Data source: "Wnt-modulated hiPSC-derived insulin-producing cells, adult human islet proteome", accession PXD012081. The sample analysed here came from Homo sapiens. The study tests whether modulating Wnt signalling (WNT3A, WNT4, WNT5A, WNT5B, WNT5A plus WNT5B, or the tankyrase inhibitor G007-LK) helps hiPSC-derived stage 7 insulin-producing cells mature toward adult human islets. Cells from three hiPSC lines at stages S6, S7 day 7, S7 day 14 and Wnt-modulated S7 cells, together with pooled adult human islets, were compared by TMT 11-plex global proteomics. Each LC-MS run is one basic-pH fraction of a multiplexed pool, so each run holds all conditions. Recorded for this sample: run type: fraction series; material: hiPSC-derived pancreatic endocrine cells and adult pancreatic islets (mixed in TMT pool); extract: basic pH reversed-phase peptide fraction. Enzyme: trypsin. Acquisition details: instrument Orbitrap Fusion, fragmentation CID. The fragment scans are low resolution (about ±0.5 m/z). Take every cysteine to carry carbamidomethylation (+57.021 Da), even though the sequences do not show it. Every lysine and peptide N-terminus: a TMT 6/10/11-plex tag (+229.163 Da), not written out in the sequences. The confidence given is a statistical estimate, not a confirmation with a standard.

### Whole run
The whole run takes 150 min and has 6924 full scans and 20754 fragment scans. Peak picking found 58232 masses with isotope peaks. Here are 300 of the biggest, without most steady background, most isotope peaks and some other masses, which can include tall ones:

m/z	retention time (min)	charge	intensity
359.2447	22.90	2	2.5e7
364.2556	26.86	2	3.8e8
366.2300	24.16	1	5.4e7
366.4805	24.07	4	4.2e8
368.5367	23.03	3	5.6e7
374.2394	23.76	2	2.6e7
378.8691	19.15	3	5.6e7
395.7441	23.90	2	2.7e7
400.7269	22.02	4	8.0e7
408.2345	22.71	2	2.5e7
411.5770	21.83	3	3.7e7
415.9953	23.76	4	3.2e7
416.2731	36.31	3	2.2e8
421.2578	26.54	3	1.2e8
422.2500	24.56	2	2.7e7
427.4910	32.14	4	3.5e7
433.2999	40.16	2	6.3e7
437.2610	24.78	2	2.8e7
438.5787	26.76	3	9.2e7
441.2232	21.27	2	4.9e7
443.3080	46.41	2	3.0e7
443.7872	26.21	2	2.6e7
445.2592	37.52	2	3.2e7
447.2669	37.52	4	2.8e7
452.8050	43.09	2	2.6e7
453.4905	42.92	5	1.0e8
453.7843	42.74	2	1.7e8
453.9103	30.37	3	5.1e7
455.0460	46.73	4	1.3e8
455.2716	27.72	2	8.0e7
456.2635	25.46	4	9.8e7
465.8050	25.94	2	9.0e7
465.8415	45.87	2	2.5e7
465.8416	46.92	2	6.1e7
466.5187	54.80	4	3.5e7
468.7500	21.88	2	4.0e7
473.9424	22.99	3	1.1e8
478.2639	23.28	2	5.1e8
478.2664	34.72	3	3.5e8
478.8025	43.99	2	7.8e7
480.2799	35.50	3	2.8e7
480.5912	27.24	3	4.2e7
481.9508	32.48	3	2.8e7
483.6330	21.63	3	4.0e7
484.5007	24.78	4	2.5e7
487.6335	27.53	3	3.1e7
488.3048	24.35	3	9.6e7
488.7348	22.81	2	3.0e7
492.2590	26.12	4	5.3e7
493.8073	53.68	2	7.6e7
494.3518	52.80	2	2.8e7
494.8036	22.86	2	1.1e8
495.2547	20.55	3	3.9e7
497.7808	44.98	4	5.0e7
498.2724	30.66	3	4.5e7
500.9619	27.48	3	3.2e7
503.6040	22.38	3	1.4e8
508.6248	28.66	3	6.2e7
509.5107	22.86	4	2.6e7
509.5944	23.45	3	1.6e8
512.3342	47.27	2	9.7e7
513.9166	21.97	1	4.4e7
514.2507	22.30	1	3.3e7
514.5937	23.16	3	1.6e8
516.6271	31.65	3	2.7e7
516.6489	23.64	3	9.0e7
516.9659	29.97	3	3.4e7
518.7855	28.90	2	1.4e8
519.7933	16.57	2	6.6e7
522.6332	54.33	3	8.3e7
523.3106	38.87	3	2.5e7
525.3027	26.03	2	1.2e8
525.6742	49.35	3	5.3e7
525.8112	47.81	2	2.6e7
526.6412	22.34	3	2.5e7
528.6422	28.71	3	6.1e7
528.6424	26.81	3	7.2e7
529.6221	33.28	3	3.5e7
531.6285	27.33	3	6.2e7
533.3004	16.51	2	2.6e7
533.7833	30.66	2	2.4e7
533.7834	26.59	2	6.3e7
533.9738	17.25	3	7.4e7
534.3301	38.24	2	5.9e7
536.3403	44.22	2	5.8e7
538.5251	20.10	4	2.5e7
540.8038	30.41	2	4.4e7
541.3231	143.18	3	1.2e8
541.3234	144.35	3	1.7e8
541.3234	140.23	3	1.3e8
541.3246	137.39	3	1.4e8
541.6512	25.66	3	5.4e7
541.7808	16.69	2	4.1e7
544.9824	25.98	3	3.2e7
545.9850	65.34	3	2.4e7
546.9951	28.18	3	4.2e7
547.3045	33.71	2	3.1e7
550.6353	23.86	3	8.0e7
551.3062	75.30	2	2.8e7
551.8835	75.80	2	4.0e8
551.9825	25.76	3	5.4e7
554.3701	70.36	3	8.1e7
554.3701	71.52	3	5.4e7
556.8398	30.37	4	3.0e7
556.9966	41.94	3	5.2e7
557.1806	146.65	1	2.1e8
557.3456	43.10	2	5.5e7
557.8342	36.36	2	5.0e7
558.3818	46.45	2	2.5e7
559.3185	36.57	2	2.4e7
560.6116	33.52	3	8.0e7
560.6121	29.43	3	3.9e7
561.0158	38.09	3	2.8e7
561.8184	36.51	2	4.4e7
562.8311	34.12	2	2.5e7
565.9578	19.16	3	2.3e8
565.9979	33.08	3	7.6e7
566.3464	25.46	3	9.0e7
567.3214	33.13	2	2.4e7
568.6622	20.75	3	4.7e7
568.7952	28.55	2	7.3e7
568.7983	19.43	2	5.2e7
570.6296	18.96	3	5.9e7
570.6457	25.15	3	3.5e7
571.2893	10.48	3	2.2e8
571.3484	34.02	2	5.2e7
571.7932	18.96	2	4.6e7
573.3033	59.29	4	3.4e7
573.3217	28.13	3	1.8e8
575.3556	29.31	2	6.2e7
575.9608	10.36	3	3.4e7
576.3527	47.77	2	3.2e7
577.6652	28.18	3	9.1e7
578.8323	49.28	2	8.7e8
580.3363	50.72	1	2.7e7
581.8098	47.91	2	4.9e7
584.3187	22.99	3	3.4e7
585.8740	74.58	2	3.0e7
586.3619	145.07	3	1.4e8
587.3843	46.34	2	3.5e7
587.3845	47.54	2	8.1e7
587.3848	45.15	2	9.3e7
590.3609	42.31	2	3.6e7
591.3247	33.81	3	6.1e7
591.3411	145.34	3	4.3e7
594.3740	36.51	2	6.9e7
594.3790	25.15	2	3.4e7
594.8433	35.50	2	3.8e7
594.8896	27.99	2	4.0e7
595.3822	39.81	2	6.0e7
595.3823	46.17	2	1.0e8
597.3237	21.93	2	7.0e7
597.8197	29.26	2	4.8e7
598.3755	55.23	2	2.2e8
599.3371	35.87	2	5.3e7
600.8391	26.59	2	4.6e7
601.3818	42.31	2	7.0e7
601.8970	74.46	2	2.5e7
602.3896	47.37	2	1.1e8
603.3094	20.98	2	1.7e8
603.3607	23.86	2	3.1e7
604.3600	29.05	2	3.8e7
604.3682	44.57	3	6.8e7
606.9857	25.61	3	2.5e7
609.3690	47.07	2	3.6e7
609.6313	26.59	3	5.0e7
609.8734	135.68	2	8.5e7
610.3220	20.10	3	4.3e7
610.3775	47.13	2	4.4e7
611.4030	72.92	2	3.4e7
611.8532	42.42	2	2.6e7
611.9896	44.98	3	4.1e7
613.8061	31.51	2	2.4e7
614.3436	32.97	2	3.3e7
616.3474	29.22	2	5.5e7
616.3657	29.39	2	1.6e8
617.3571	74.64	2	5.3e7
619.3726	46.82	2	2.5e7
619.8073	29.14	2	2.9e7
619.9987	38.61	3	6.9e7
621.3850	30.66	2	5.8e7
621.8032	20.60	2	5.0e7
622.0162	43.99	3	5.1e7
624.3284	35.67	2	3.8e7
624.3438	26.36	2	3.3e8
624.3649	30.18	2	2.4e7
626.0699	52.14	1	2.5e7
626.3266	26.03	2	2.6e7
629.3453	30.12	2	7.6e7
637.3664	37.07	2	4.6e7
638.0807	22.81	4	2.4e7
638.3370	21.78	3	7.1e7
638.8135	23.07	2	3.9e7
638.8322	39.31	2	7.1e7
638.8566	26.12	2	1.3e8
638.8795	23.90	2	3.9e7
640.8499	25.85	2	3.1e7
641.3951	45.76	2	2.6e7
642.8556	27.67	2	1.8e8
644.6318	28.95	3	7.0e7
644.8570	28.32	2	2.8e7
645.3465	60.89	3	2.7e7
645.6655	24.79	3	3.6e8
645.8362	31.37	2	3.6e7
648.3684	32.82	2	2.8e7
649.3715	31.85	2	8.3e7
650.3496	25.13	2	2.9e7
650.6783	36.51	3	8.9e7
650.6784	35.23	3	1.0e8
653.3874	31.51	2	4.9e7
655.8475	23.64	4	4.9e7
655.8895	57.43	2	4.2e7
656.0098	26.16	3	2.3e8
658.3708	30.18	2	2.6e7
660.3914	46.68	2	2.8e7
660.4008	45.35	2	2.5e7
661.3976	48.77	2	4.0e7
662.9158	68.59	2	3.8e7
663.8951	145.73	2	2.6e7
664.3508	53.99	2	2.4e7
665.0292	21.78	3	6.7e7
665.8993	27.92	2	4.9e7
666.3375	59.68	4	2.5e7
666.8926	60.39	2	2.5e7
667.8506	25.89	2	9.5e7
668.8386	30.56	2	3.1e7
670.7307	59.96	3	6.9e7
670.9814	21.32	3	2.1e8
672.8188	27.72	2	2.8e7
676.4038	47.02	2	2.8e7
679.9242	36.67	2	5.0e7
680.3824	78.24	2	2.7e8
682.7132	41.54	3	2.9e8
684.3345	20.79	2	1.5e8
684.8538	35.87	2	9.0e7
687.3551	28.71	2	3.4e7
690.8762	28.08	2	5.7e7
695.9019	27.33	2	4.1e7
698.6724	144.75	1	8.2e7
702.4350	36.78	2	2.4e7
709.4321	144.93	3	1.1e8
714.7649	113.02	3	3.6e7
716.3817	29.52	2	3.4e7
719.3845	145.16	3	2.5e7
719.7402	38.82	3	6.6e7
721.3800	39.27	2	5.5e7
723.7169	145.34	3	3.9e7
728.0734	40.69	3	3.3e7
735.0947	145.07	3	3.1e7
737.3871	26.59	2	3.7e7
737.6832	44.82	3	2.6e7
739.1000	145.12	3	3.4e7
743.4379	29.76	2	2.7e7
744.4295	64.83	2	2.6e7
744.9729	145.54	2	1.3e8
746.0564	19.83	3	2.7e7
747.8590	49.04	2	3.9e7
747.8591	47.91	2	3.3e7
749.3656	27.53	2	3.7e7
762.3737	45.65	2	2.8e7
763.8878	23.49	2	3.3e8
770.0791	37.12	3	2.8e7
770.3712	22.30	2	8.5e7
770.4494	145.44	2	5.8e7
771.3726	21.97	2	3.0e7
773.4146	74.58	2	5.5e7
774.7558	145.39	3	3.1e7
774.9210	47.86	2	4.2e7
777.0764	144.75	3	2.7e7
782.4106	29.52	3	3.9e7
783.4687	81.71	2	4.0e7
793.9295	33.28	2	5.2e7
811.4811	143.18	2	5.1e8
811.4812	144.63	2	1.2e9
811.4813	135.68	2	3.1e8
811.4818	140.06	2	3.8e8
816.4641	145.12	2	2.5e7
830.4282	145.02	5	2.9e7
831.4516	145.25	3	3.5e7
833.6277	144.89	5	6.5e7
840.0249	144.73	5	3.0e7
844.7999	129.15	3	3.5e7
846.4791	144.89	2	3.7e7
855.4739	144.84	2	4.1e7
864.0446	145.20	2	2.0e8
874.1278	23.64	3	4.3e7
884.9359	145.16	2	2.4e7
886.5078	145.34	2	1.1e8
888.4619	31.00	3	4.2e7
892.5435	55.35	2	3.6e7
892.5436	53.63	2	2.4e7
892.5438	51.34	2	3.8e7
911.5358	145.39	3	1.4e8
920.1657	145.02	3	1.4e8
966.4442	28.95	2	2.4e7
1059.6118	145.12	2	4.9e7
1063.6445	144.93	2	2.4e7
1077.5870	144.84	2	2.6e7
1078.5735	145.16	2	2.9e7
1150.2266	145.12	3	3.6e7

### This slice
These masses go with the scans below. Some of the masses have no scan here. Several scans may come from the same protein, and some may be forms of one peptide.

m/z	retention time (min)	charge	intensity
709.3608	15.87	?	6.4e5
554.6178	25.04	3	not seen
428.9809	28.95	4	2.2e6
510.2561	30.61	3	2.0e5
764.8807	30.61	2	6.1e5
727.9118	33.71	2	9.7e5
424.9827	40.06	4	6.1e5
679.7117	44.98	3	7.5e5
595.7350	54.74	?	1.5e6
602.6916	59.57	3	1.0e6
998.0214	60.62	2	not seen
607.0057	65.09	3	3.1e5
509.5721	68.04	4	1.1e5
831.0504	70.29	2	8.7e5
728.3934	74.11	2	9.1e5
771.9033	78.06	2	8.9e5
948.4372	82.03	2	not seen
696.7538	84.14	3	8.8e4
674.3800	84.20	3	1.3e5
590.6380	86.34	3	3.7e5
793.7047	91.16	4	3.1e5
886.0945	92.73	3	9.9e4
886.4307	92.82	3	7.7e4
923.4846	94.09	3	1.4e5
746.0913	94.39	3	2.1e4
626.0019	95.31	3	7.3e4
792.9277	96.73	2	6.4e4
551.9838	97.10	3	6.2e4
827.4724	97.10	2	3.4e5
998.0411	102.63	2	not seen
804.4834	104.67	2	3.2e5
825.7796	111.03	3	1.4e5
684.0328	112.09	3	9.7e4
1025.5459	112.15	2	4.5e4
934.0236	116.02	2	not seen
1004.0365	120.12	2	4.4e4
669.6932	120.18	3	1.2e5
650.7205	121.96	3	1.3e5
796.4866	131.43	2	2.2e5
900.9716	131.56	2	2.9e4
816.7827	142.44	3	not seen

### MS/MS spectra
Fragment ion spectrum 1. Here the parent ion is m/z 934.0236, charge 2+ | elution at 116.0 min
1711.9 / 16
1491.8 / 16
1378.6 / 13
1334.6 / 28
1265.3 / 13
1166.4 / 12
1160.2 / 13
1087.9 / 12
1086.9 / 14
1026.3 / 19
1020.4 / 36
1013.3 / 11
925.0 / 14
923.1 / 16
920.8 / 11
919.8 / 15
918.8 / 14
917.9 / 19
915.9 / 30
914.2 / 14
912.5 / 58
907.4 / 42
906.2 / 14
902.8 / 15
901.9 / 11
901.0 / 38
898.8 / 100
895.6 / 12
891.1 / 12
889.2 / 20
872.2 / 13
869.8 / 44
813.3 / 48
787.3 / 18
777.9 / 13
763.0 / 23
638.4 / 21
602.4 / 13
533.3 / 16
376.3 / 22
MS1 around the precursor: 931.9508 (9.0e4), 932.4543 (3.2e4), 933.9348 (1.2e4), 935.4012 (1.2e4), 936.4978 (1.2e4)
Interpreted peaks: [(376.3, "y1"), (1491.8, "b11"), (533.3, "b3"), (925.0, "precursor-H2O²⁺"), (602.4, "y3"), (872.2, "b6"), (1378.6, "b10"), (1166.4, "b8")]
Best match: DSTPNQYMVLIK - good, 90%

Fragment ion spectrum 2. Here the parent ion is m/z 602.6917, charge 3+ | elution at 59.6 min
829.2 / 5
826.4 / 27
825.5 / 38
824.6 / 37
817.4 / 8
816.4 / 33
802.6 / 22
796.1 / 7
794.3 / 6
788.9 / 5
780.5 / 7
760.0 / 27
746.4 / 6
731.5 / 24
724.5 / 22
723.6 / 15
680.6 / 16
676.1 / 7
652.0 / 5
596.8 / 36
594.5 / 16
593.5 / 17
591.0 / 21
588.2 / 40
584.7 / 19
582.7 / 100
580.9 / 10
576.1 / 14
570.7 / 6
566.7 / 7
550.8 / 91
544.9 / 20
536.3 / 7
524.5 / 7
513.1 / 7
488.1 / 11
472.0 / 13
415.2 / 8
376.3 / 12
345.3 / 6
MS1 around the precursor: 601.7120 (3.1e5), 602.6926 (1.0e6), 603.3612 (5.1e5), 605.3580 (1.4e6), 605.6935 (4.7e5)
Interpreted peaks: no assignments
Best match: no peptide assigned

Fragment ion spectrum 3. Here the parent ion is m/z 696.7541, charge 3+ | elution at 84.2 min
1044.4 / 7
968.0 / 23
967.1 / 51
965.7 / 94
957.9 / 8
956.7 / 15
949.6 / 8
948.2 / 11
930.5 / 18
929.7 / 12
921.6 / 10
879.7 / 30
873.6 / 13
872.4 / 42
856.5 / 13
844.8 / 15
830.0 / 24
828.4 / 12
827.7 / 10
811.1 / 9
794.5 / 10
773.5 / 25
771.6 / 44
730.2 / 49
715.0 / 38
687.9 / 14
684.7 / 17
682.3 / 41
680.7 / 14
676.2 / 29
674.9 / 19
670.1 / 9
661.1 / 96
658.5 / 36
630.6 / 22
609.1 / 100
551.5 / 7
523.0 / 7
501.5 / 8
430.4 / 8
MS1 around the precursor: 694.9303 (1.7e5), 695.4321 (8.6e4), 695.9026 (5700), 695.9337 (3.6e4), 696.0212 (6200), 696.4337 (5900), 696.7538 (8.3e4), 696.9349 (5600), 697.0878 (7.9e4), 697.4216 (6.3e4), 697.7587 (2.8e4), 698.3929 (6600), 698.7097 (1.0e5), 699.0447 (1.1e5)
Interpreted peaks: [(609.1, "b8²⁺"), (730.2, "y12²⁺"), (771.6, "b11²⁺"), (872.4, "y8"), (715.0, "b10²⁺"), (658.5, "b9²⁺"), (879.7, "y15²⁺"), (773.5, "y7"), (830.0, "y14²⁺"), (856.5, "b13²⁺"), (873.6, "y8 M+1"), (828.4, "b12²⁺"), (794.5, "y13²⁺"), (430.4, "b2"), (501.5, "b3"), (551.5, "b7²⁺")]
Best match: TVAEGKGDVILIGTTR - firm, 99%

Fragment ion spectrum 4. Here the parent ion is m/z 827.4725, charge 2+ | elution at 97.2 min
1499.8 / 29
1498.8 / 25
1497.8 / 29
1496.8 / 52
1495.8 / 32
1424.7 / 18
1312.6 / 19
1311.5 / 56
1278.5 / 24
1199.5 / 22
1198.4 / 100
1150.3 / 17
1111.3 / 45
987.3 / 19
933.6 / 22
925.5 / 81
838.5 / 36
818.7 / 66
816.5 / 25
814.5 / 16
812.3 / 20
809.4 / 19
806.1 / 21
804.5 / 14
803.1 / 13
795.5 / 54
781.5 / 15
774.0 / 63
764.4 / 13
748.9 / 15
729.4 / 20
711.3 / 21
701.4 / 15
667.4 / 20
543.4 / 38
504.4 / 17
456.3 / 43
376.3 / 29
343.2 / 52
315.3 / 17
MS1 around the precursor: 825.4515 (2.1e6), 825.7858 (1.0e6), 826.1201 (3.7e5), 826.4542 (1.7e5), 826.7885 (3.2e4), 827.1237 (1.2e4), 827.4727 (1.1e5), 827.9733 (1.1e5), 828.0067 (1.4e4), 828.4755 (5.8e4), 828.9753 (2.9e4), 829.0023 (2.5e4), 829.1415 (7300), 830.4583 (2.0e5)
Interpreted peaks: [(925.5, "y6"), (818.7, "precursor-H2O²⁺"), (1311.5, "y9"), (343.2, "b1"), (456.3, "b2"), (543.4, "b3"), (838.5, "y5"), (376.3, "y1"), (816.5, "b5"), (711.3, "b4-H2O"), (729.4, "b4"), (667.4, "y3"), (1312.6, "y9 M+1"), (315.3, "a1"), (504.4, "y2"), (781.5, "y4"), (701.4, "a4"), (764.4, "y4-NH3")]
Best match: LISWSGNYQK - firm, 99%

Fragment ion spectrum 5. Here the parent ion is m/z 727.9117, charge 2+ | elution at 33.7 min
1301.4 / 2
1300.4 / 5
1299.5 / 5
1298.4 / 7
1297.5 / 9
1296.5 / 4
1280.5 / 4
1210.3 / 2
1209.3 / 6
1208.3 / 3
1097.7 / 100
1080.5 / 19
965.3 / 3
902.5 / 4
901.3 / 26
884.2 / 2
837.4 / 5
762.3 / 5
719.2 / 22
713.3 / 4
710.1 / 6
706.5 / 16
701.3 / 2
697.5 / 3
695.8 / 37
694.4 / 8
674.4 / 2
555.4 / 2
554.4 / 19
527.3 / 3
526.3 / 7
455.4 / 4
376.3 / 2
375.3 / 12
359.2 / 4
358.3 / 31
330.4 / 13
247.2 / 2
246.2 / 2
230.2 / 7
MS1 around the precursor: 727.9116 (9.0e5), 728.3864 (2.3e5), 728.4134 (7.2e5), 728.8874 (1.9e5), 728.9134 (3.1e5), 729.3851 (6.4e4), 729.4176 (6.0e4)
Interpreted peaks: [(1097.7, "y10"), (358.3, "b1"), (901.3, "y8"), (719.2, "precursor-H2O²⁺"), (554.4, "b3"), (1080.5, "b8"), (330.4, "a1"), (375.3, "y3"), (526.3, "a3"), (837.4, "b6"), (455.4, "b2"), (359.2, "b1 M+1"), (376.3, "y3 M+1"), (555.4, "b3 M+1")]
Best match: QPVPSVQDTVR - firm, 99%

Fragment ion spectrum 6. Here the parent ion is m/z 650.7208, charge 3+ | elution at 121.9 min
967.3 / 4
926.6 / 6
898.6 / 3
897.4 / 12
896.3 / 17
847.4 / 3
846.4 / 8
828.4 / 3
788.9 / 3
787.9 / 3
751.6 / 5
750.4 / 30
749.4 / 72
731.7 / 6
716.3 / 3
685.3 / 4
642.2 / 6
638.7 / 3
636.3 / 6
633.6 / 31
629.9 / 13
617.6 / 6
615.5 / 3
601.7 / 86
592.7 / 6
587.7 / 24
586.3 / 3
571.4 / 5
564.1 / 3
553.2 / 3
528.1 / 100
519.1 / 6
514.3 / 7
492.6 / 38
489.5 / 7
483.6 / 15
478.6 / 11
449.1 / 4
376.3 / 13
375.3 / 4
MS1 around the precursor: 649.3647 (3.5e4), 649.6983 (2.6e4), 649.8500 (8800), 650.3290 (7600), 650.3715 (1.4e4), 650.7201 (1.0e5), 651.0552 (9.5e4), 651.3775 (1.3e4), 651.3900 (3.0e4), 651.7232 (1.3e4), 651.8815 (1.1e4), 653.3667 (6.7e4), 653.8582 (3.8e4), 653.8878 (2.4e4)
Interpreted peaks: [(528.1, "b8²⁺"), (601.7, "b9²⁺"), (749.4, "y4"), (492.6, "b7²⁺"), (750.4, "y4 M+1"), (587.7, "y8-H2O²⁺ or y8-NH3²⁺"), (896.3, "y5"), (376.3, "y1"), (897.4, "y5 M+1"), (846.4, "b6"), (489.5, "y2"), (828.4, "b6-H2O"), (847.4, "b6 M+1"), (787.9, "b12²⁺")]
Best match: TILTTSHAFPYIK - firm, 99%

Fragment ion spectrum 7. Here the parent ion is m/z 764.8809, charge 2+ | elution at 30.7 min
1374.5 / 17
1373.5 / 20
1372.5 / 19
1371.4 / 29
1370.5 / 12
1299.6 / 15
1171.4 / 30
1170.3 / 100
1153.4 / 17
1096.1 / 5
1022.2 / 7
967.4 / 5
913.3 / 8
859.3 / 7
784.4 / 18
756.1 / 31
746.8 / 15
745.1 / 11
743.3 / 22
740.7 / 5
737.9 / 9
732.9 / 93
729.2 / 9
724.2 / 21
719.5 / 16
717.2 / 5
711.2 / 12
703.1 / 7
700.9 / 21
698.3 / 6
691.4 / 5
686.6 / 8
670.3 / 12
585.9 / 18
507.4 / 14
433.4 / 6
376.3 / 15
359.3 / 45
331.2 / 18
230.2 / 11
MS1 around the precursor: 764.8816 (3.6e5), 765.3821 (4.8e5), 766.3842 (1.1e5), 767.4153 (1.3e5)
Interpreted peaks: [(1170.3, "y7"), (359.3, "b1"), (756.1, "precursor-H2O²⁺"), (1171.4, "y7 M+1"), (331.2, "a1"), (784.4, "y4"), (585.9, "y7²⁺"), (1153.4, "b7"), (376.3, "y1"), (507.4, "y2"), (670.3, "y3"), (745.1, "b4"), (913.3, "y5"), (859.3, "b5"), (717.2, "a4")]
Best match: EPCENYMK - firm, 99%

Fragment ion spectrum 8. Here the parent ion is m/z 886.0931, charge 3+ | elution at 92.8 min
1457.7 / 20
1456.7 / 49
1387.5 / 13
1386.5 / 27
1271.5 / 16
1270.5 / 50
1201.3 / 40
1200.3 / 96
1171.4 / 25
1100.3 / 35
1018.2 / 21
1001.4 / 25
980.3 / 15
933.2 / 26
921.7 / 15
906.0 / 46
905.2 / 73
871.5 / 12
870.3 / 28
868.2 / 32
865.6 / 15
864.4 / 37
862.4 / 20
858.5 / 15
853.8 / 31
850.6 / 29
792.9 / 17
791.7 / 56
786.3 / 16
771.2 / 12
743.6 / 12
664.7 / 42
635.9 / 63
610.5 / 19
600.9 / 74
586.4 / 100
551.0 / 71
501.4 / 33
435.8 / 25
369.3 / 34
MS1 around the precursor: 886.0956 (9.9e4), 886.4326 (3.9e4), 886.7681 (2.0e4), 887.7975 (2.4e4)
Interpreted peaks: [(586.4, "b9²⁺"), (1200.3, "y10"), (600.9, "y10²⁺"), (635.9, "b10²⁺"), (1270.5, "b10"), (1456.7, "b12"), (664.7, "b11²⁺"), (1201.3, "y10 M+1"), (1100.3, "b8"), (369.3, "y3"), (870.3, "b6"), (1386.5, "y12"), (933.2, "y7"), (1171.4, "b9"), (1001.4, "b7"), (435.8, "b6²⁺"), (1457.7, "b12 M+1"), (862.4, "b15²⁺"), (786.3, "y6"), (1271.5, "b10 M+1"), (1387.5, "y12 M+1"), (743.6, "y13²⁺"), (771.2, "b5"), (871.5, "b6 M+1")]
Best match: QNPSDVMVAVGEPAVM[Oxidation]ECQPPR - good, 90%

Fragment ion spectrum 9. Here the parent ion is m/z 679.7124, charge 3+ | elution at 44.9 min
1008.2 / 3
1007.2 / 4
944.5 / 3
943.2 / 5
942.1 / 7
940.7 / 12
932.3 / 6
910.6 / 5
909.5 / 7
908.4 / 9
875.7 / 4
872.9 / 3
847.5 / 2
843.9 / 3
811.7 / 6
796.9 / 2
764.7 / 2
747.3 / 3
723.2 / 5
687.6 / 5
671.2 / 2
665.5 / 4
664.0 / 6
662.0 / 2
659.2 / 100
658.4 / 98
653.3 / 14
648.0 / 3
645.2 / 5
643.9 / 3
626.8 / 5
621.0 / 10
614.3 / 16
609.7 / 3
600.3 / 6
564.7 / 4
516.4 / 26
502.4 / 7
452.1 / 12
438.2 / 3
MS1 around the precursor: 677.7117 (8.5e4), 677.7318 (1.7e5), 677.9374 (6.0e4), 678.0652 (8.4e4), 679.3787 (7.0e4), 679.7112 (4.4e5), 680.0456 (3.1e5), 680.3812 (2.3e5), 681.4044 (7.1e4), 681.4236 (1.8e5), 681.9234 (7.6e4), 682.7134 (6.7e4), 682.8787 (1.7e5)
Interpreted peaks: [(614.3, "b7²⁺"), (452.1, "b4²⁺")]
Best match: GEKEQPVFAM[Oxidation]TGLR - good, 90%

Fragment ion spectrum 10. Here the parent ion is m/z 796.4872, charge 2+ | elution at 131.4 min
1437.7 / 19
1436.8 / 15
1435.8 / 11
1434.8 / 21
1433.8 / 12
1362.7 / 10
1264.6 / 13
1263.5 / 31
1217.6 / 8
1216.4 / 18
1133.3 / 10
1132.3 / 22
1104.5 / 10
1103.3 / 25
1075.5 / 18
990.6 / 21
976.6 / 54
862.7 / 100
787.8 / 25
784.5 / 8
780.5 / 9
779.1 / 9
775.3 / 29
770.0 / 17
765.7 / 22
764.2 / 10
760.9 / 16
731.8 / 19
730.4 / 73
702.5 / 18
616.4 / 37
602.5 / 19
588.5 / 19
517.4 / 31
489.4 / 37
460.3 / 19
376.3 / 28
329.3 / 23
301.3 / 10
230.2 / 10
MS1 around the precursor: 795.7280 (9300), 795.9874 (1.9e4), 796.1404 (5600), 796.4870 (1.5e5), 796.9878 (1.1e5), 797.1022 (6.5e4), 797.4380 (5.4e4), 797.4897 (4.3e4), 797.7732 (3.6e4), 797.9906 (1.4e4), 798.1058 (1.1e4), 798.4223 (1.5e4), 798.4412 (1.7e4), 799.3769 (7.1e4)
Interpreted peaks: [(862.7, "y5"), (730.4, "b5"), (976.6, "y6"), (489.4, "y2"), (616.4, "b4"), (517.4, "b3"), (376.3, "y1"), (787.8, "precursor-H2O²⁺"), (329.3, "b1"), (765.7, "y4"), (990.6, "b7"), (602.5, "y3"), (460.3, "b2"), (588.5, "a4"), (702.5, "a5"), (301.3, "a1")]
Best match: VMGVNPYILK - firm, 99%

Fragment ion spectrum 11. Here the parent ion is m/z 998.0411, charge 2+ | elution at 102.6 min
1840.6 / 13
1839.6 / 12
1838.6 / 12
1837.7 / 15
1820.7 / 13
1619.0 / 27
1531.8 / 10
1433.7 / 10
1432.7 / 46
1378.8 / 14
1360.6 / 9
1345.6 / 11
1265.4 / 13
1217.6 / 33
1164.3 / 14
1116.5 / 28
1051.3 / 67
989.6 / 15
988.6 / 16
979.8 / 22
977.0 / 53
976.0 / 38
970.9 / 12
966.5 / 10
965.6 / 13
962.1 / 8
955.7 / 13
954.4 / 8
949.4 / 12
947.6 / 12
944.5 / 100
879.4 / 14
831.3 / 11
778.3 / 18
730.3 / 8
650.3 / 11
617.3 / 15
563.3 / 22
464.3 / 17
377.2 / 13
Interpreted peaks: [(944.5, "y8"), (1051.3, "b8"), (1432.7, "y13"), (1217.6, "y11"), (1116.5, "y10"), (1619.0, "y15"), (563.3, "b3"), (778.3, "b5"), (464.3, "b2"), (617.3, "y5"), (1378.8, "b11"), (879.4, "b6"), (377.2, "b1"), (1265.4, "b10"), (1820.7, "b15"), (831.3, "y7"), (650.3, "b4"), (1345.6, "y12"), (1531.8, "y14"), (1433.7, "y13 M+1"), (1360.6, "b11-H2O"), (730.3, "y6")]
Best match: FSVSQTGDLTITNVQR - firm, 99%

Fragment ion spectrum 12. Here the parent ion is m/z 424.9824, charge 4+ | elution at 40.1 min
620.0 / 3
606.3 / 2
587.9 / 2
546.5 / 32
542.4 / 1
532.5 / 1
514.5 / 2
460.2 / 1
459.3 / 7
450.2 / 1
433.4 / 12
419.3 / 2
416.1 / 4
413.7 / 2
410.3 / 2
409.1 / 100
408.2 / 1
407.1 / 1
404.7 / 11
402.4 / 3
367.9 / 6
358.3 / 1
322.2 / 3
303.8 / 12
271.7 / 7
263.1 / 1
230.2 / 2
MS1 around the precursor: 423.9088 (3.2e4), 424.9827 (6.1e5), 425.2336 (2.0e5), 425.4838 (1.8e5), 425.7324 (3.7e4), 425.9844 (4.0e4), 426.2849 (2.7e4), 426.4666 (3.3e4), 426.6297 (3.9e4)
Interpreted peaks: [(546.5, "b5²⁺"), (433.4, "b3²⁺"), (303.8, "y4²⁺"), (459.3, "y3"), (367.9, "b2²⁺"), (322.2, "y2"), (620.0, "b6²⁺"), (460.2, "y3 M+1")]
Best match: FKMPEM[Oxidation]HFR - firm, 98%

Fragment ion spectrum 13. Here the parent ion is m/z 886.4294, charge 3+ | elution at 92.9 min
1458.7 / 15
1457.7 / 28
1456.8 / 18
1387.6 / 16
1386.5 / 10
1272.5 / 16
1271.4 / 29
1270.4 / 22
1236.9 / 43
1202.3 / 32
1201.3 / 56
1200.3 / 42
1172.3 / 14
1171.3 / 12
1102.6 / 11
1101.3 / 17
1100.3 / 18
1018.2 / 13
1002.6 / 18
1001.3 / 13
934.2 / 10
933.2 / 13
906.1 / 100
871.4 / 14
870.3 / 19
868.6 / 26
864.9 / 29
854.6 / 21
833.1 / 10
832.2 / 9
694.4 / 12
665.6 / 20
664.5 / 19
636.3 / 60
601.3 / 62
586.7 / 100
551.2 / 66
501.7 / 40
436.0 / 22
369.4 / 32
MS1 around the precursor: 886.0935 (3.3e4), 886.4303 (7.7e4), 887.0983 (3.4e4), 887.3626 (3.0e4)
Relative to scan 8, this peptide measures about 1.01 Da heavier. Shared peaks include that scan's b9²⁺, b10²⁺, y3, y7, y10 and y12.
Interpreted peaks: [(586.7, "b9²⁺"), (551.2, "b8²⁺"), (636.3, "b10²⁺"), (1200.3, "y10"), (501.7, "b7²⁺"), (369.4, "y3"), (1271.4, "b10"), (1457.7, "b12"), (665.6, "y11²⁺"), (1002.6, "b7"), (1272.5, "b10 M+1"), (1458.7, "b12 M+1"), (1172.3, "b9"), (1001.3, "y18²⁺ or b17²⁺"), (933.2, "y7"), (1386.5, "y12")]
Best match: QN[Deamidated]PSDVMVAVGEPAVM[Oxidation]ECQPPR - fair, 70% / QNPSDVMVAVGEPAVM[Oxidation]ECQPPR with an M+1 precursor - speculative, 15% / other - speculative, 15%
The 1 Da shift has two readings: isotope or deamidation.

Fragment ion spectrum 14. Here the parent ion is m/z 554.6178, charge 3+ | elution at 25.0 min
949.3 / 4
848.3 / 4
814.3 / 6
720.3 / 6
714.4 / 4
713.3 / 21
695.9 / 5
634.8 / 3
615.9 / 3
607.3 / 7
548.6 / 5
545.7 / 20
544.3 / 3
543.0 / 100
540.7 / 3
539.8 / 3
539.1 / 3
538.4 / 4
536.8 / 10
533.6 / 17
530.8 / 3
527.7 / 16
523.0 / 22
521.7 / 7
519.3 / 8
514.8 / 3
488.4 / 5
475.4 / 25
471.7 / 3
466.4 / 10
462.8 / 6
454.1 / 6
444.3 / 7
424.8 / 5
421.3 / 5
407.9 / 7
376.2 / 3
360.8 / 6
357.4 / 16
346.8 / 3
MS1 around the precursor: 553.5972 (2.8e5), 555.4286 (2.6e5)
Interpreted peaks: [(475.4, "b6²⁺"), (713.3, "y6"), (357.4, "y6²⁺"), (466.4, "b6-H2O²⁺"), (519.3, "y9-H2O²⁺"), (407.9, "y7²⁺"), (607.3, "b3"), (720.3, "b4"), (814.3, "y7"), (695.9, "b10²⁺"), (714.4, "y6 M+1"), (848.3, "b5"), (471.7, "y8²⁺")]
Best match: M[Oxidation]TEIQTPENTPR - good, 90%

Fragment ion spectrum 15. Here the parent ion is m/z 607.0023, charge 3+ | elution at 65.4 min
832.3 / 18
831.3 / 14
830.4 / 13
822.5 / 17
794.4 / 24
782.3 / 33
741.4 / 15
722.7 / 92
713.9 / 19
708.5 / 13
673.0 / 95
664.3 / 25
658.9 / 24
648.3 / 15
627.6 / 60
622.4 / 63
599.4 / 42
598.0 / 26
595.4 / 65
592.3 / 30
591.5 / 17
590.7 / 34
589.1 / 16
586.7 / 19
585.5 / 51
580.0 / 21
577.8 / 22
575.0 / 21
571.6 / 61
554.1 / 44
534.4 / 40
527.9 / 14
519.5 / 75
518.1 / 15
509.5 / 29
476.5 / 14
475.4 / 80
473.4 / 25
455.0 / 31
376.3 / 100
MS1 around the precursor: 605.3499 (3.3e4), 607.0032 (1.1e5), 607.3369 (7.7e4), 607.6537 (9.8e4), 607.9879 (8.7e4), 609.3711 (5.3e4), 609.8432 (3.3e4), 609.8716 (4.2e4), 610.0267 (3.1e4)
Interpreted peaks: [(376.3, "y1"), (673.0, "b9²⁺"), (722.7, "b10²⁺"), (475.4, "y2"), (519.5, "b7²⁺"), (622.4, "y3"), (599.4, "b8²⁺"), (782.3, "y4"), (455.0, "b6²⁺"), (794.4, "b5"), (476.5, "y2 M+1")]
Best match: HNLSLNECFVK - firm, 99%

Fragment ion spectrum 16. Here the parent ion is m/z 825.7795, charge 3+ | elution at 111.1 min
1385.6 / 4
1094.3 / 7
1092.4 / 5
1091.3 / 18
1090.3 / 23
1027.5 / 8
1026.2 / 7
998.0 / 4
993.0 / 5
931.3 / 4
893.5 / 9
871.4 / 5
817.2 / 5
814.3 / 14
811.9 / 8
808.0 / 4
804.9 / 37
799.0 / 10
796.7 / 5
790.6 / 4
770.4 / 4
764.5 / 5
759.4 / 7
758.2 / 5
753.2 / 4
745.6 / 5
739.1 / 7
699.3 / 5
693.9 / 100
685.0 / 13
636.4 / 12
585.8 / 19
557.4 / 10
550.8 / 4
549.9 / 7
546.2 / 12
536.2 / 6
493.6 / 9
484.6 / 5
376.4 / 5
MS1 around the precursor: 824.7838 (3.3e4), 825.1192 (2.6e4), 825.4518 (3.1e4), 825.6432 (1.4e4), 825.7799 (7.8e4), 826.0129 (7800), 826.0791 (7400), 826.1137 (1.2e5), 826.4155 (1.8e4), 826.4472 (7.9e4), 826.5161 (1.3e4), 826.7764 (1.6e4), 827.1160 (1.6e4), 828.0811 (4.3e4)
Interpreted peaks: [(693.9, "b11²⁺"), (1090.3, "y9"), (585.8, "b9²⁺"), (1091.3, "y9 M+1"), (546.2, "y9²⁺"), (493.6, "b7²⁺"), (549.9, "b8²⁺"), (1385.6, "b11")]
Best match: RAEALQSIATDPGLYQM[Oxidation]LPR - good, 90%

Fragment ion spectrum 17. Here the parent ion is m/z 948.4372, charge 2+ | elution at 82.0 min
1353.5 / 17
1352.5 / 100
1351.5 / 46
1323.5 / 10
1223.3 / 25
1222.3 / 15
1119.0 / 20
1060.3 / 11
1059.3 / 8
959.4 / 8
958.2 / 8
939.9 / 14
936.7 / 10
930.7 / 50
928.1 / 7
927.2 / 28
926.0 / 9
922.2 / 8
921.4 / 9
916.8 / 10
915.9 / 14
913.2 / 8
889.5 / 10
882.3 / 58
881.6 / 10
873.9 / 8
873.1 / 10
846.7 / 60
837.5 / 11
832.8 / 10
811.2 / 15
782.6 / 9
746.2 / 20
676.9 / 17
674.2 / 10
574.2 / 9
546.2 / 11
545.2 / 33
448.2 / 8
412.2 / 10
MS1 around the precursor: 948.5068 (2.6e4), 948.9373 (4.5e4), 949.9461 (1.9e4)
Interpreted peaks: [(846.7, "b12²⁺"), (882.3, "b13²⁺"), (1351.5, "y11 or b9"), (545.2, "y5 or b3"), (1222.3, "y10"), (811.2, "b5"), (1323.5, "a9"), (674.2, "b4 or y6"), (448.2, "b2 or y4"), (1059.3, "b7"), (958.2, "b6")]
Best match: AFPEHFTYEPNEAD - firm, 99%

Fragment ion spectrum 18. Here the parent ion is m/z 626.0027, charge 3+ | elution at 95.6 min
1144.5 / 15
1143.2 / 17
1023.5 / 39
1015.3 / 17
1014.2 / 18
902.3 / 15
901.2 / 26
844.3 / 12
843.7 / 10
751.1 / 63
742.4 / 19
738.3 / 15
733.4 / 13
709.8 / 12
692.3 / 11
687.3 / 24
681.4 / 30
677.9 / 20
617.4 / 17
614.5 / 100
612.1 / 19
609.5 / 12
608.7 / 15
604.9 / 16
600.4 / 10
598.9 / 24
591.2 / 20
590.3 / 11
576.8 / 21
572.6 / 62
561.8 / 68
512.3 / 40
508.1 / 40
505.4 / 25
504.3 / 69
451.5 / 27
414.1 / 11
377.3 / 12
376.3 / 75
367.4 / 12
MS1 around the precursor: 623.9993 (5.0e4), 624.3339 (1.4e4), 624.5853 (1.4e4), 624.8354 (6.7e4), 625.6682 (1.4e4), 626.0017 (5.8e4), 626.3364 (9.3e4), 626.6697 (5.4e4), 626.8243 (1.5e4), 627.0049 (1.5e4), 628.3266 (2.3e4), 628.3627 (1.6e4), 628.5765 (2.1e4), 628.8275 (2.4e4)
Interpreted peaks: [(376.3, "y1"), (504.3, "y2"), (751.1, "b10²⁺"), (572.6, "b7²⁺"), (508.1, "b6²⁺"), (451.5, "b5²⁺"), (901.2, "b5"), (505.4, "y2 M+1"), (677.9, "b9-H2O²⁺"), (591.2, "b3"), (1143.2, "b7"), (902.3, "b5 M+1"), (738.3, "b4"), (733.4, "y4"), (377.3, "y1 M+1"), (367.4, "y4²⁺")]
Best match: DVM[Oxidation]FYLETQQK - firm, 99%

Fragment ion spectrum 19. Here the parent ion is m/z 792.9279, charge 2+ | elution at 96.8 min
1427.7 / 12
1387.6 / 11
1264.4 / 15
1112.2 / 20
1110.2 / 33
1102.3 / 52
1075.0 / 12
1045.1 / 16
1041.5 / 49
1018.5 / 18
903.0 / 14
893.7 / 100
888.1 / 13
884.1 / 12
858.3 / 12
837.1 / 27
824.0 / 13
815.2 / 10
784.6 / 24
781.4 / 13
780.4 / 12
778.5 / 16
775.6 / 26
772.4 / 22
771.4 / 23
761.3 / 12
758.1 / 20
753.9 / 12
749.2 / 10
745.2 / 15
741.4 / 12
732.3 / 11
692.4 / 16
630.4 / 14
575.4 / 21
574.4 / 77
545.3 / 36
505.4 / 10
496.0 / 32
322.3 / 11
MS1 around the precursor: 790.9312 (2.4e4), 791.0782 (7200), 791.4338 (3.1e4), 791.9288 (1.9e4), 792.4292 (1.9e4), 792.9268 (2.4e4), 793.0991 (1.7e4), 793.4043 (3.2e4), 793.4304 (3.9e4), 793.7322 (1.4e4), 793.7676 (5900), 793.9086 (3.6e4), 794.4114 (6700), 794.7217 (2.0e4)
Interpreted peaks: no assignments
Best match: no confident match

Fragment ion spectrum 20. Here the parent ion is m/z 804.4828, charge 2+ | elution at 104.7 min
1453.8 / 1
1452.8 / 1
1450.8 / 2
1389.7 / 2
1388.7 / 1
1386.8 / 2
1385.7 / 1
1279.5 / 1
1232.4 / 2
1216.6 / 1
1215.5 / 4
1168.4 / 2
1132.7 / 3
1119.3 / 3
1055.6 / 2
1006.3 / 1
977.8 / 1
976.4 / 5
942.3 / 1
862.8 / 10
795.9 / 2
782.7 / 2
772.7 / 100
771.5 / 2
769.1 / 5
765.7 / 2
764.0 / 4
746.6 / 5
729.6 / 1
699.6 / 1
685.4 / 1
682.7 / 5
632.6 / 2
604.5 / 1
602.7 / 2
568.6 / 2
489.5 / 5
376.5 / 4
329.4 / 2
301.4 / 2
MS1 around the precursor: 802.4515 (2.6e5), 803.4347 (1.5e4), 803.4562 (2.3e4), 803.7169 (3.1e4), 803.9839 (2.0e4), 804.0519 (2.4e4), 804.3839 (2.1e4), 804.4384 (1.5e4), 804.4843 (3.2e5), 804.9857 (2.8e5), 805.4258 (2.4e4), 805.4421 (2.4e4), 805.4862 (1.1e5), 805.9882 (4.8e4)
Against scan 10, the neutral mass is about 15.99 Da heavier. Shared peaks include that scan's b1, y1, y2, y3, y4 and y5. Moved by the same mass: scan 10's b4 to 632.6, b5 to 746.6.
Interpreted peaks: [(862.8, "y5"), (746.6, "b5"), (489.5, "y2"), (376.5, "y1"), (1132.7, "y8"), (632.6, "b4"), (602.7, "y3"), (329.4, "b1"), (765.7, "y4")]
Best match: VM[Oxidation]GVNPYILK - firm, 99%

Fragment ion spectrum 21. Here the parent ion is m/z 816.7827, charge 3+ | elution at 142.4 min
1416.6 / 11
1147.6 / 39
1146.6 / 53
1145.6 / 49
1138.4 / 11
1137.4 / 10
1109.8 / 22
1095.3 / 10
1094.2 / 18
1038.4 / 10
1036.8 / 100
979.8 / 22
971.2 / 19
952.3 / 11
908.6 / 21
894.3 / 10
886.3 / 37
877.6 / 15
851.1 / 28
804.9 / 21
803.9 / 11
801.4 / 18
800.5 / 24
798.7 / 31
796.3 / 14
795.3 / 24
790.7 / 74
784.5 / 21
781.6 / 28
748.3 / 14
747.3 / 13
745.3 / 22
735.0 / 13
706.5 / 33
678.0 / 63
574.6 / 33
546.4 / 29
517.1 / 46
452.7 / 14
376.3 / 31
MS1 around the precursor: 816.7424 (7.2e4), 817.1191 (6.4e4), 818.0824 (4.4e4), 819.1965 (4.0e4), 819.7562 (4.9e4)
Interpreted peaks: [(1036.8, "y13²⁺"), (790.7, "y3"), (517.1, "y5²⁺"), (574.6, "y6²⁺"), (376.3, "y1"), (979.8, "y12²⁺"), (971.2, "y12-H2O²⁺"), (747.3, "b4"), (1416.6, "b9"), (894.3, "b5")]
Best match: FLQEFYQ[Deamidated]DDELGKK - tentative, 40% / FLQEFYQDDELGKK with an M+1 precursor - speculative, 30% / FLQ[Deamidated]EFYQDDELGKK - speculative, 20%

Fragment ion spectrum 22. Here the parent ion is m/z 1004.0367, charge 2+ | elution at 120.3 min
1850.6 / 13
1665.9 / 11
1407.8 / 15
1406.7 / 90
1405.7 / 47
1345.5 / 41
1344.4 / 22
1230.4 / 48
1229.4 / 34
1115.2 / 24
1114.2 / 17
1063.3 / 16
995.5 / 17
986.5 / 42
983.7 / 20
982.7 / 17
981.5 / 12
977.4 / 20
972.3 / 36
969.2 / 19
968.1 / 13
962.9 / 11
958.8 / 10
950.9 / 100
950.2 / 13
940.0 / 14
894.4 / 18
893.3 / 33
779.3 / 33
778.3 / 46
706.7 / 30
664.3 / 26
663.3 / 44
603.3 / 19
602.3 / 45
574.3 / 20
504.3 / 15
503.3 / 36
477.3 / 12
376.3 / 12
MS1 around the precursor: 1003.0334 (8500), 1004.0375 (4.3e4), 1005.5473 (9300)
Interpreted peaks: [(1405.7, "y11"), (778.3, "y5"), (602.3, "b3"), (663.3, "y4"), (503.3, "b2"), (1229.4, "b9"), (893.3, "y6"), (1344.4, "b10"), (574.3, "a3"), (603.3, "b3 M+1"), (894.4, "y6 M+1"), (1114.2, "b8"), (504.3, "b2 M+1"), (477.3, "y2"), (376.3, "y1")]
Best match: LCVPAMNVN[Deamidated]DSVTK - good, 95%

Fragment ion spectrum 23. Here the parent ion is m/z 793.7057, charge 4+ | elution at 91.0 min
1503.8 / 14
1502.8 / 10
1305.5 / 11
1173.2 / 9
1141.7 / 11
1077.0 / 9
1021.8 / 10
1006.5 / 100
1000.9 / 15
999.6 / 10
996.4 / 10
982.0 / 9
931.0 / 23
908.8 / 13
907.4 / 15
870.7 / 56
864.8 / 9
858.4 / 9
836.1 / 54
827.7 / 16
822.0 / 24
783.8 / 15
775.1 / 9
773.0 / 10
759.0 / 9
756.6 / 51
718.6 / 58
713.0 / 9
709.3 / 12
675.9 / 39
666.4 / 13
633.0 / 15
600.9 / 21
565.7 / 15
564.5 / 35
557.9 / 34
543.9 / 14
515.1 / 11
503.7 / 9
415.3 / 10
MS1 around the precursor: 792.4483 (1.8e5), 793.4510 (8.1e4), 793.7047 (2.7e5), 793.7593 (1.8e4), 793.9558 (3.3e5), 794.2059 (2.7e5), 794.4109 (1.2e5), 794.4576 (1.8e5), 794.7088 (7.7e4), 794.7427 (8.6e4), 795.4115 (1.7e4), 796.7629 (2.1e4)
Interpreted peaks: [(675.9, "b11³⁺"), (564.5, "y4"), (931.0, "y13²⁺"), (907.4, "y7"), (1502.8, "y12"), (1077.0, "b12²⁺")]
Best match: KLQQENLKPQEQLTLEPYER - good, 90%

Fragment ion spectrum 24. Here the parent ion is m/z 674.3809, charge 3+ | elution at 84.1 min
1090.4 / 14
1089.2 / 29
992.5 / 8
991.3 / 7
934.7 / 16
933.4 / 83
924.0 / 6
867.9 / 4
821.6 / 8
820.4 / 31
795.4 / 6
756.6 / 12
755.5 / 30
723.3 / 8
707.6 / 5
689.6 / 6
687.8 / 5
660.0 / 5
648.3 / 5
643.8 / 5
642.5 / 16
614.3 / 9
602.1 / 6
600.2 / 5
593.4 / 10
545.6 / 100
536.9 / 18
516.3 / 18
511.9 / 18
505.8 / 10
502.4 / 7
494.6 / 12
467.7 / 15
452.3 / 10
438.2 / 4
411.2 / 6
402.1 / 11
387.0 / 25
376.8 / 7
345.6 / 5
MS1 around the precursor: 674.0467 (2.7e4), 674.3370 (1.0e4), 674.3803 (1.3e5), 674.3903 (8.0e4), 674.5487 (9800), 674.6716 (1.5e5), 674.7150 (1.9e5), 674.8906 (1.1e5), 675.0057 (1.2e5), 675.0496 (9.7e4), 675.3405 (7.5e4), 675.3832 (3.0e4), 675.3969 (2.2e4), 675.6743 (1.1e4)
Interpreted peaks: [(755.5, "b3-H2O"), (516.3, "b5²⁺"), (756.6, "b3-H2O M+1"), (614.3, "b7²⁺"), (723.3, "b9²⁺"), (795.4, "y7"), (924.0, "b13²⁺"), (648.3, "y6")]
Best match: GEKEQPVFAMTGLR - firm, 99%

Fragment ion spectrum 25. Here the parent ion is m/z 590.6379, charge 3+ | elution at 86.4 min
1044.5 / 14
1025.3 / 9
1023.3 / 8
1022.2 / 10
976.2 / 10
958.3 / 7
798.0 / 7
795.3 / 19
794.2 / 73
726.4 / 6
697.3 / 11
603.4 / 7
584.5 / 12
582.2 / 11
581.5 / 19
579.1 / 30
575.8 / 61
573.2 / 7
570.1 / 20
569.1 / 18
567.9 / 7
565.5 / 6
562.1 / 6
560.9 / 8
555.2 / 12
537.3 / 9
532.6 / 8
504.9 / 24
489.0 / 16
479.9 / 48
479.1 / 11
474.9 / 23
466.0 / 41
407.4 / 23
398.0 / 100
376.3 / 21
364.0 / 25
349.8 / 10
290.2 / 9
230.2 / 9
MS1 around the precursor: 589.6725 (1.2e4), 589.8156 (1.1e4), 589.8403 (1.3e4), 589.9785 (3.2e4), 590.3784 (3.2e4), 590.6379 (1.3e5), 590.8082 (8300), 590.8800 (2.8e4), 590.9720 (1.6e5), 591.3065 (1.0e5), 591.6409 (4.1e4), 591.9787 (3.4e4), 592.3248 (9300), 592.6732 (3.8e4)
Interpreted peaks: [(398.0, "y6²⁺"), (794.2, "y6"), (479.9, "b6-H2O²⁺"), (466.0, "b2"), (579.1, "b3"), (407.4, "b5²⁺"), (489.0, "b6²⁺"), (1044.5, "y8"), (584.5, "precursor-H2O³⁺"), (697.3, "y5"), (479.1, "y7²⁺"), (976.2, "b6"), (537.3, "b7²⁺ or y4"), (290.2, "b3²⁺"), (958.3, "b6-H2O"), (726.4, "b4")]
Best match: VHLFSYPCSQFR - firm, 99%

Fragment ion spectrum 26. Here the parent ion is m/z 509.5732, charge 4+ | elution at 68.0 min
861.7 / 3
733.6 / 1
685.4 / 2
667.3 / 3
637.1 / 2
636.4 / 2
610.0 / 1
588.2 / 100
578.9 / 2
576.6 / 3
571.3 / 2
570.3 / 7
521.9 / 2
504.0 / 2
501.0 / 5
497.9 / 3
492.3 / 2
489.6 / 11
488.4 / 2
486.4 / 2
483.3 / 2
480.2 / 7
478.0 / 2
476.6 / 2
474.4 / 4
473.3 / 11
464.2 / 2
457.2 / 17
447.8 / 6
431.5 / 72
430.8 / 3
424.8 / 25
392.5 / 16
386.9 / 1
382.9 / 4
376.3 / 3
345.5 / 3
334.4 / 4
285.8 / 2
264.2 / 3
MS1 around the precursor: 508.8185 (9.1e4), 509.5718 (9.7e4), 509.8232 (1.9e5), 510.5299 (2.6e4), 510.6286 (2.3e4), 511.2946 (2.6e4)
Interpreted peaks: [(588.2, "b6²⁺"), (431.5, "y6²⁺"), (473.3, "y2"), (570.3, "y3"), (474.4, "y2 M+1"), (382.9, "y5²⁺"), (334.4, "y4²⁺"), (376.3, "y1"), (861.7, "y6"), (667.3, "y4"), (571.3, "y3 M+1")]
Best match: LAFQQKPPPPPK - firm, 99%

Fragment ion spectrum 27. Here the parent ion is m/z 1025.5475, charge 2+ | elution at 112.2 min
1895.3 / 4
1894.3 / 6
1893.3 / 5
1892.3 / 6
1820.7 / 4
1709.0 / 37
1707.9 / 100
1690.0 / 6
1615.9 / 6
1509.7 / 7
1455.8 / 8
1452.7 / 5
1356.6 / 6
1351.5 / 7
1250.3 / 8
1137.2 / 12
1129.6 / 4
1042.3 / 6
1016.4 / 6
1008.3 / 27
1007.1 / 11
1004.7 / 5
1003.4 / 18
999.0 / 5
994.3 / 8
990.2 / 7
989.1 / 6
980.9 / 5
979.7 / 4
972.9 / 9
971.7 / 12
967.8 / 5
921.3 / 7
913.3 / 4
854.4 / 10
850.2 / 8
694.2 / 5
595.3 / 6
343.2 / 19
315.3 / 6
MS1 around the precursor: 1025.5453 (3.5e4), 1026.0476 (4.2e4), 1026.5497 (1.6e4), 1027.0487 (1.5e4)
Interpreted peaks: [(1707.9, "y16"), (1709.0, "y16 M+1"), (1008.3, "y9"), (343.2, "b1"), (1137.2, "y10"), (854.4, "y16²⁺"), (850.2, "y7"), (1250.3, "y11"), (1455.8, "b13"), (1509.7, "y14"), (990.2, "y9-H2O"), (921.3, "y8"), (1351.5, "y12"), (595.3, "y4"), (1356.6, "b12"), (315.3, "a1"), (1615.9, "b14"), (1016.4, "precursor-H2O²⁺"), (1042.3, "b8"), (694.2, "y5"), (1452.7, "y13"), (913.3, "b7"), (1129.6, "b9")]
Best match: LPTGTTLESAGVVCPYR - firm, 99%

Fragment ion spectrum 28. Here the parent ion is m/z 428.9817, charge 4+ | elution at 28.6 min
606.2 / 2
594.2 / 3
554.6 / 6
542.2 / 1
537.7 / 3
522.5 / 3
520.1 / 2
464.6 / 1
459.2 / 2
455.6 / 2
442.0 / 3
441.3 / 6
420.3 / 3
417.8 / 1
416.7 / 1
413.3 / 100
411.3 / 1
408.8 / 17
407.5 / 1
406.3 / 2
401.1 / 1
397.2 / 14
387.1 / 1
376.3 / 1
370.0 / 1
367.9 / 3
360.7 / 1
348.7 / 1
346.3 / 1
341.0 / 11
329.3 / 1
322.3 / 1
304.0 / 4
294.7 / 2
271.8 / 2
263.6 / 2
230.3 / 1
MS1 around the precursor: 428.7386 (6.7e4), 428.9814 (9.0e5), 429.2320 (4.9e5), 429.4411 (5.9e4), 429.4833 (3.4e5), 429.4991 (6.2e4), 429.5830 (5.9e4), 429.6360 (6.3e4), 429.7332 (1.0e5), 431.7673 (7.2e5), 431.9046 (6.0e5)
Interpreted peaks: [(554.6, "b5²⁺")]
Best match: FKM[Oxidation]PEM[Oxidation]HFR - good, 90%

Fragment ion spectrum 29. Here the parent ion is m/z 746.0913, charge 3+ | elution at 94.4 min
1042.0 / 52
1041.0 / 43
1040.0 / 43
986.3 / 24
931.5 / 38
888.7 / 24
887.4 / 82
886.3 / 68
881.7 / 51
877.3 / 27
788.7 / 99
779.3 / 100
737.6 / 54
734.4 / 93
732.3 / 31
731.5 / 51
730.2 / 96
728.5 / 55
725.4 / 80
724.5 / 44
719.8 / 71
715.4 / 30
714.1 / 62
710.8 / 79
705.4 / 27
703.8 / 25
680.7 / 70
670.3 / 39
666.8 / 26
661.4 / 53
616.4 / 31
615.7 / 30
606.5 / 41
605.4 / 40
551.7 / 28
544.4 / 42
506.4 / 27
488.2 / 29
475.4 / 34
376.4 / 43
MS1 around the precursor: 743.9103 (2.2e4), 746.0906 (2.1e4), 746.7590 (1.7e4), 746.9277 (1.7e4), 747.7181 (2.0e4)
Interpreted peaks: [(788.7, "b9²⁺"), (680.7, "b7²⁺"), (661.4, "y3"), (881.7, "b10²⁺"), (376.4, "y1"), (475.4, "y2"), (615.7, "b6²⁺"), (551.7, "b5²⁺"), (877.3, "y5")]
Best match: QKWTVEESEWVK - firm, 99%

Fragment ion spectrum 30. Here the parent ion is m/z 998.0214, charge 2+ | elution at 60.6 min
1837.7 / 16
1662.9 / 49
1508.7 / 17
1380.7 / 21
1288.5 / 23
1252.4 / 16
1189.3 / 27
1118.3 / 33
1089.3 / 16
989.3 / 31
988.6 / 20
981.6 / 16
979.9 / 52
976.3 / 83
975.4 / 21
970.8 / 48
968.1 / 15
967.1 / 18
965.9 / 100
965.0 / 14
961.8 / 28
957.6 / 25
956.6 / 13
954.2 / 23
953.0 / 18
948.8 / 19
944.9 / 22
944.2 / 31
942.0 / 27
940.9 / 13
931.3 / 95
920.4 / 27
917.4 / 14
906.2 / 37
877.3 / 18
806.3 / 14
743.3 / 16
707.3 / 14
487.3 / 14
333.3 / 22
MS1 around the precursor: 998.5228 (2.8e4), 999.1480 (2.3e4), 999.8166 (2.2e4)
Interpreted peaks: [(1662.9, "b13"), (906.2, "b5"), (1118.3, "b7"), (989.3, "precursor-H2O²⁺"), (1189.3, "b8"), (1288.5, "b9"), (333.3, "y3"), (1380.7, "y13"), (877.3, "y9"), (1508.7, "y14"), (1089.3, "y11"), (743.3, "b4"), (1252.4, "y12"), (806.3, "y8"), (707.3, "y7"), (487.3, "b2")]
Best match: QEQQYVLAVTASDGTR - firm, 99%

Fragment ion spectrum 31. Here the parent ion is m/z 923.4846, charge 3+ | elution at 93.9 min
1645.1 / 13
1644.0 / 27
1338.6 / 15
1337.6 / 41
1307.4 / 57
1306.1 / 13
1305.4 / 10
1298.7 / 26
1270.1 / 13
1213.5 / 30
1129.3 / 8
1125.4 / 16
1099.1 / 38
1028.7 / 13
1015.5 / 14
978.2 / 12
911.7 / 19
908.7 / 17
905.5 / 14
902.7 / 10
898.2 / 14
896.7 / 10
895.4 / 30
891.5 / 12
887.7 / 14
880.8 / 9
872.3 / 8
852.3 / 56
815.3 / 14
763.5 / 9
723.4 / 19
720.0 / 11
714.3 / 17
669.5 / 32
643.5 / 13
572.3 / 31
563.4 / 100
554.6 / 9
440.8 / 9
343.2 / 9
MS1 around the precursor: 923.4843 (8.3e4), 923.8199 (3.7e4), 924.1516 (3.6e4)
Interpreted peaks: [(563.4, "y8²⁺"), (1337.6, "y10"), (1099.1, "y19²⁺"), (669.5, "y10²⁺"), (572.3, "b4"), (1213.5, "y22²⁺"), (1644.0, "b15"), (714.3, "b6"), (1125.4, "y8"), (1338.6, "y10 M+1"), (815.3, "b7"), (1015.5, "b9"), (643.5, "b5 or y3-NH3"), (1645.1, "b15 M+1"), (720.0, "y11²⁺"), (763.5, "y12²⁺"), (343.2, "b1")]
Best match: IGGDAATTVNNSTPDFGFGGQKR - firm, 99%

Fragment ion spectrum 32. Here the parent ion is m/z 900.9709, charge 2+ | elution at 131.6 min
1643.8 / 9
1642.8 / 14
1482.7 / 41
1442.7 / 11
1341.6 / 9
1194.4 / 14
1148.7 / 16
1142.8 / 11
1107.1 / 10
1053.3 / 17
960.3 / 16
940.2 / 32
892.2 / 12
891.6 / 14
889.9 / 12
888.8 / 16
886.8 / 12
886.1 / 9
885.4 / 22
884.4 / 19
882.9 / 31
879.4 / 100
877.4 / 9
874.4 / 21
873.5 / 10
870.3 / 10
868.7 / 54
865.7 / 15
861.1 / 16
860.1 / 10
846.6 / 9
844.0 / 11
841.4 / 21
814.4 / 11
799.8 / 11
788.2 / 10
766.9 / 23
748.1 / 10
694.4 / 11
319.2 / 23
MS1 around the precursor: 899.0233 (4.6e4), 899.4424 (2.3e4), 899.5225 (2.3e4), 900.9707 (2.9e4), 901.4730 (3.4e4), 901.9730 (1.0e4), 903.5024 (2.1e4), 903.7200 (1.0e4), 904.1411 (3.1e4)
Interpreted peaks: [(1482.7, "b11"), (940.2, "b6"), (319.2, "y3"), (841.4, "b5"), (1053.3, "b7"), (861.1, "y8"), (960.3, "y9"), (1194.4, "y11"), (891.6, "precursor-H2O²⁺"), (1442.7, "y13"), (748.1, "y7"), (1341.6, "y12")]
Best match: ETFSFVLTNVDGSR - firm, 99%

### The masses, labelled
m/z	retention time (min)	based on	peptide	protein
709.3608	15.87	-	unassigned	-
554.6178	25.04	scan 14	M[Oxidation]TEIQTPENTPR	SMC4
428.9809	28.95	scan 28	FKM[Oxidation]PEM[Oxidation]HFR	AHNAK
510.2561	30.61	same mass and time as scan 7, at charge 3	EPCENYMK	CELSR1 (or a close relative)
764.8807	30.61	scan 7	EPCENYMK	CELSR1 (or a close relative)
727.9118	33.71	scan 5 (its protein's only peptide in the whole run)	QPVPSVQDTVR	CPT1C (rests on one peptide)
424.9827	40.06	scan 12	FKMPEM[Oxidation]HFR	AHNAK
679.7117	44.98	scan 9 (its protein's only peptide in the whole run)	GEKEQPVFAM[Oxidation]TGLR	AGK (rests on one peptide)
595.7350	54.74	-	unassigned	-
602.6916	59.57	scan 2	unassigned	-
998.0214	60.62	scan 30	QEQQYVLAVTASDGTR	CELSR1
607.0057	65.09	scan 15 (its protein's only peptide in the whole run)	HNLSLNECFVK	FOXS1 (or a close relative) (rests on one peptide)
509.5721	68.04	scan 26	LAFQQKPPPPPK	CLPX
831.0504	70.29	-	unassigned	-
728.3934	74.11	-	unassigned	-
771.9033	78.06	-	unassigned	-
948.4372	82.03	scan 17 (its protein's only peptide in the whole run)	AFPEHFTYEPNEAD	GYS1 (rests on one peptide)
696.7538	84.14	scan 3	TVAEGKGDVILIGTTR	EML1
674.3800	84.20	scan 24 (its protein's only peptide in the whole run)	GEKEQPVFAMTGLR	AGK (rests on one peptide)
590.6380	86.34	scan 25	VHLFSYPCSQFR	EML1
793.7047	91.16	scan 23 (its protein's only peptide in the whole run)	KLQQENLKPQEQLTLEPYER	FBLL1 (rests on one peptide)
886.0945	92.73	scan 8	QNPSDVMVAVGEPAVM[Oxidation]ECQPPR	ROBO1
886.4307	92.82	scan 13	QN[Deamidated]PSDVMVAVGEPAVM[Oxidation]ECQPPR (uncertain)	ROBO1
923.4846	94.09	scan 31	IGGDAATTVNNSTPDFGFGGQKR	KHSRP
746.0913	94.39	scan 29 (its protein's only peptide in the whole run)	QKWTVEESEWVK	TERF2 (rests on one peptide)
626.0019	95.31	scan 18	DVM[Oxidation]FYLETQQK	BRAP
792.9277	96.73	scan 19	unassigned	-
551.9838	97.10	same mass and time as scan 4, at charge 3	LISWSGNYQK	EML1
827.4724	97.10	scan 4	LISWSGNYQK	EML1
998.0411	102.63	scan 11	FSVSQTGDLTITNVQR	ROBO1
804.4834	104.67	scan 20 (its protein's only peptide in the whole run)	VM[Oxidation]GVNPYILK	UQCC1 (rests on one peptide)
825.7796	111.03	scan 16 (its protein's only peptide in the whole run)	RAEALQSIATDPGLYQM[Oxidation]LPR	TAF6 (rests on one peptide)
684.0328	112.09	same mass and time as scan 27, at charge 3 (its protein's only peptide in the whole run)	LPTGTTLESAGVVCPYR	POLG (rests on one peptide)
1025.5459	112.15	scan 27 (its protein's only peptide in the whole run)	LPTGTTLESAGVVCPYR	POLG (rests on one peptide)
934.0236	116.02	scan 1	DSTPNQYMVLIK	BRAP
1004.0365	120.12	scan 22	LCVPAMNVN[Deamidated]DSVTK	AHCYL1 (or a close relative)
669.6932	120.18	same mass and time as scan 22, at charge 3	LCVPAMNVN[Deamidated]DSVTK	AHCYL1 (or a close relative)
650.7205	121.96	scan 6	TILTTSHAFPYIK	DOCK7
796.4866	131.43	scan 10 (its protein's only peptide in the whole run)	VMGVNPYILK	UQCC1 (rests on one peptide)
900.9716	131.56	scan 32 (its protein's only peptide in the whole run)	ETFSFVLTNVDGSR	DENND2D (rests on one peptide)
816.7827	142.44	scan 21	FLQEFYQ[Deamidated]DDELGKK (modification uncertain)	MCM7

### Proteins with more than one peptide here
- Scans 1 and 18: 2 peptides of BRCA1-associated protein (BRAP, Q7Z569). These scans cover residues 196-207 and 535-545 of its 592 residues.
- Scans 3, 4 and 25: 3 peptides of Echinoderm microtubule-associated protein-like 1 (EML1, O00423). These scans cover residues 484-493, 508-523 and 763-774 of its 815 residues.
- Scans 7 and 30: 2 peptides of Cadherin EGF LAG seven-pass G-type receptor 1 (CELSR1, Q9NYQ6). These scans cover residues 754-769 and 1310-1317 of its 3014 residues. 1 of the peptides could also come from a close relative.
- Scans 8, 11 and 13: 2 peptides of Roundabout homolog 1 (ROBO1, Q9Y6N7). These scans cover residues 174-195 and 405-420 of its 1651 residues.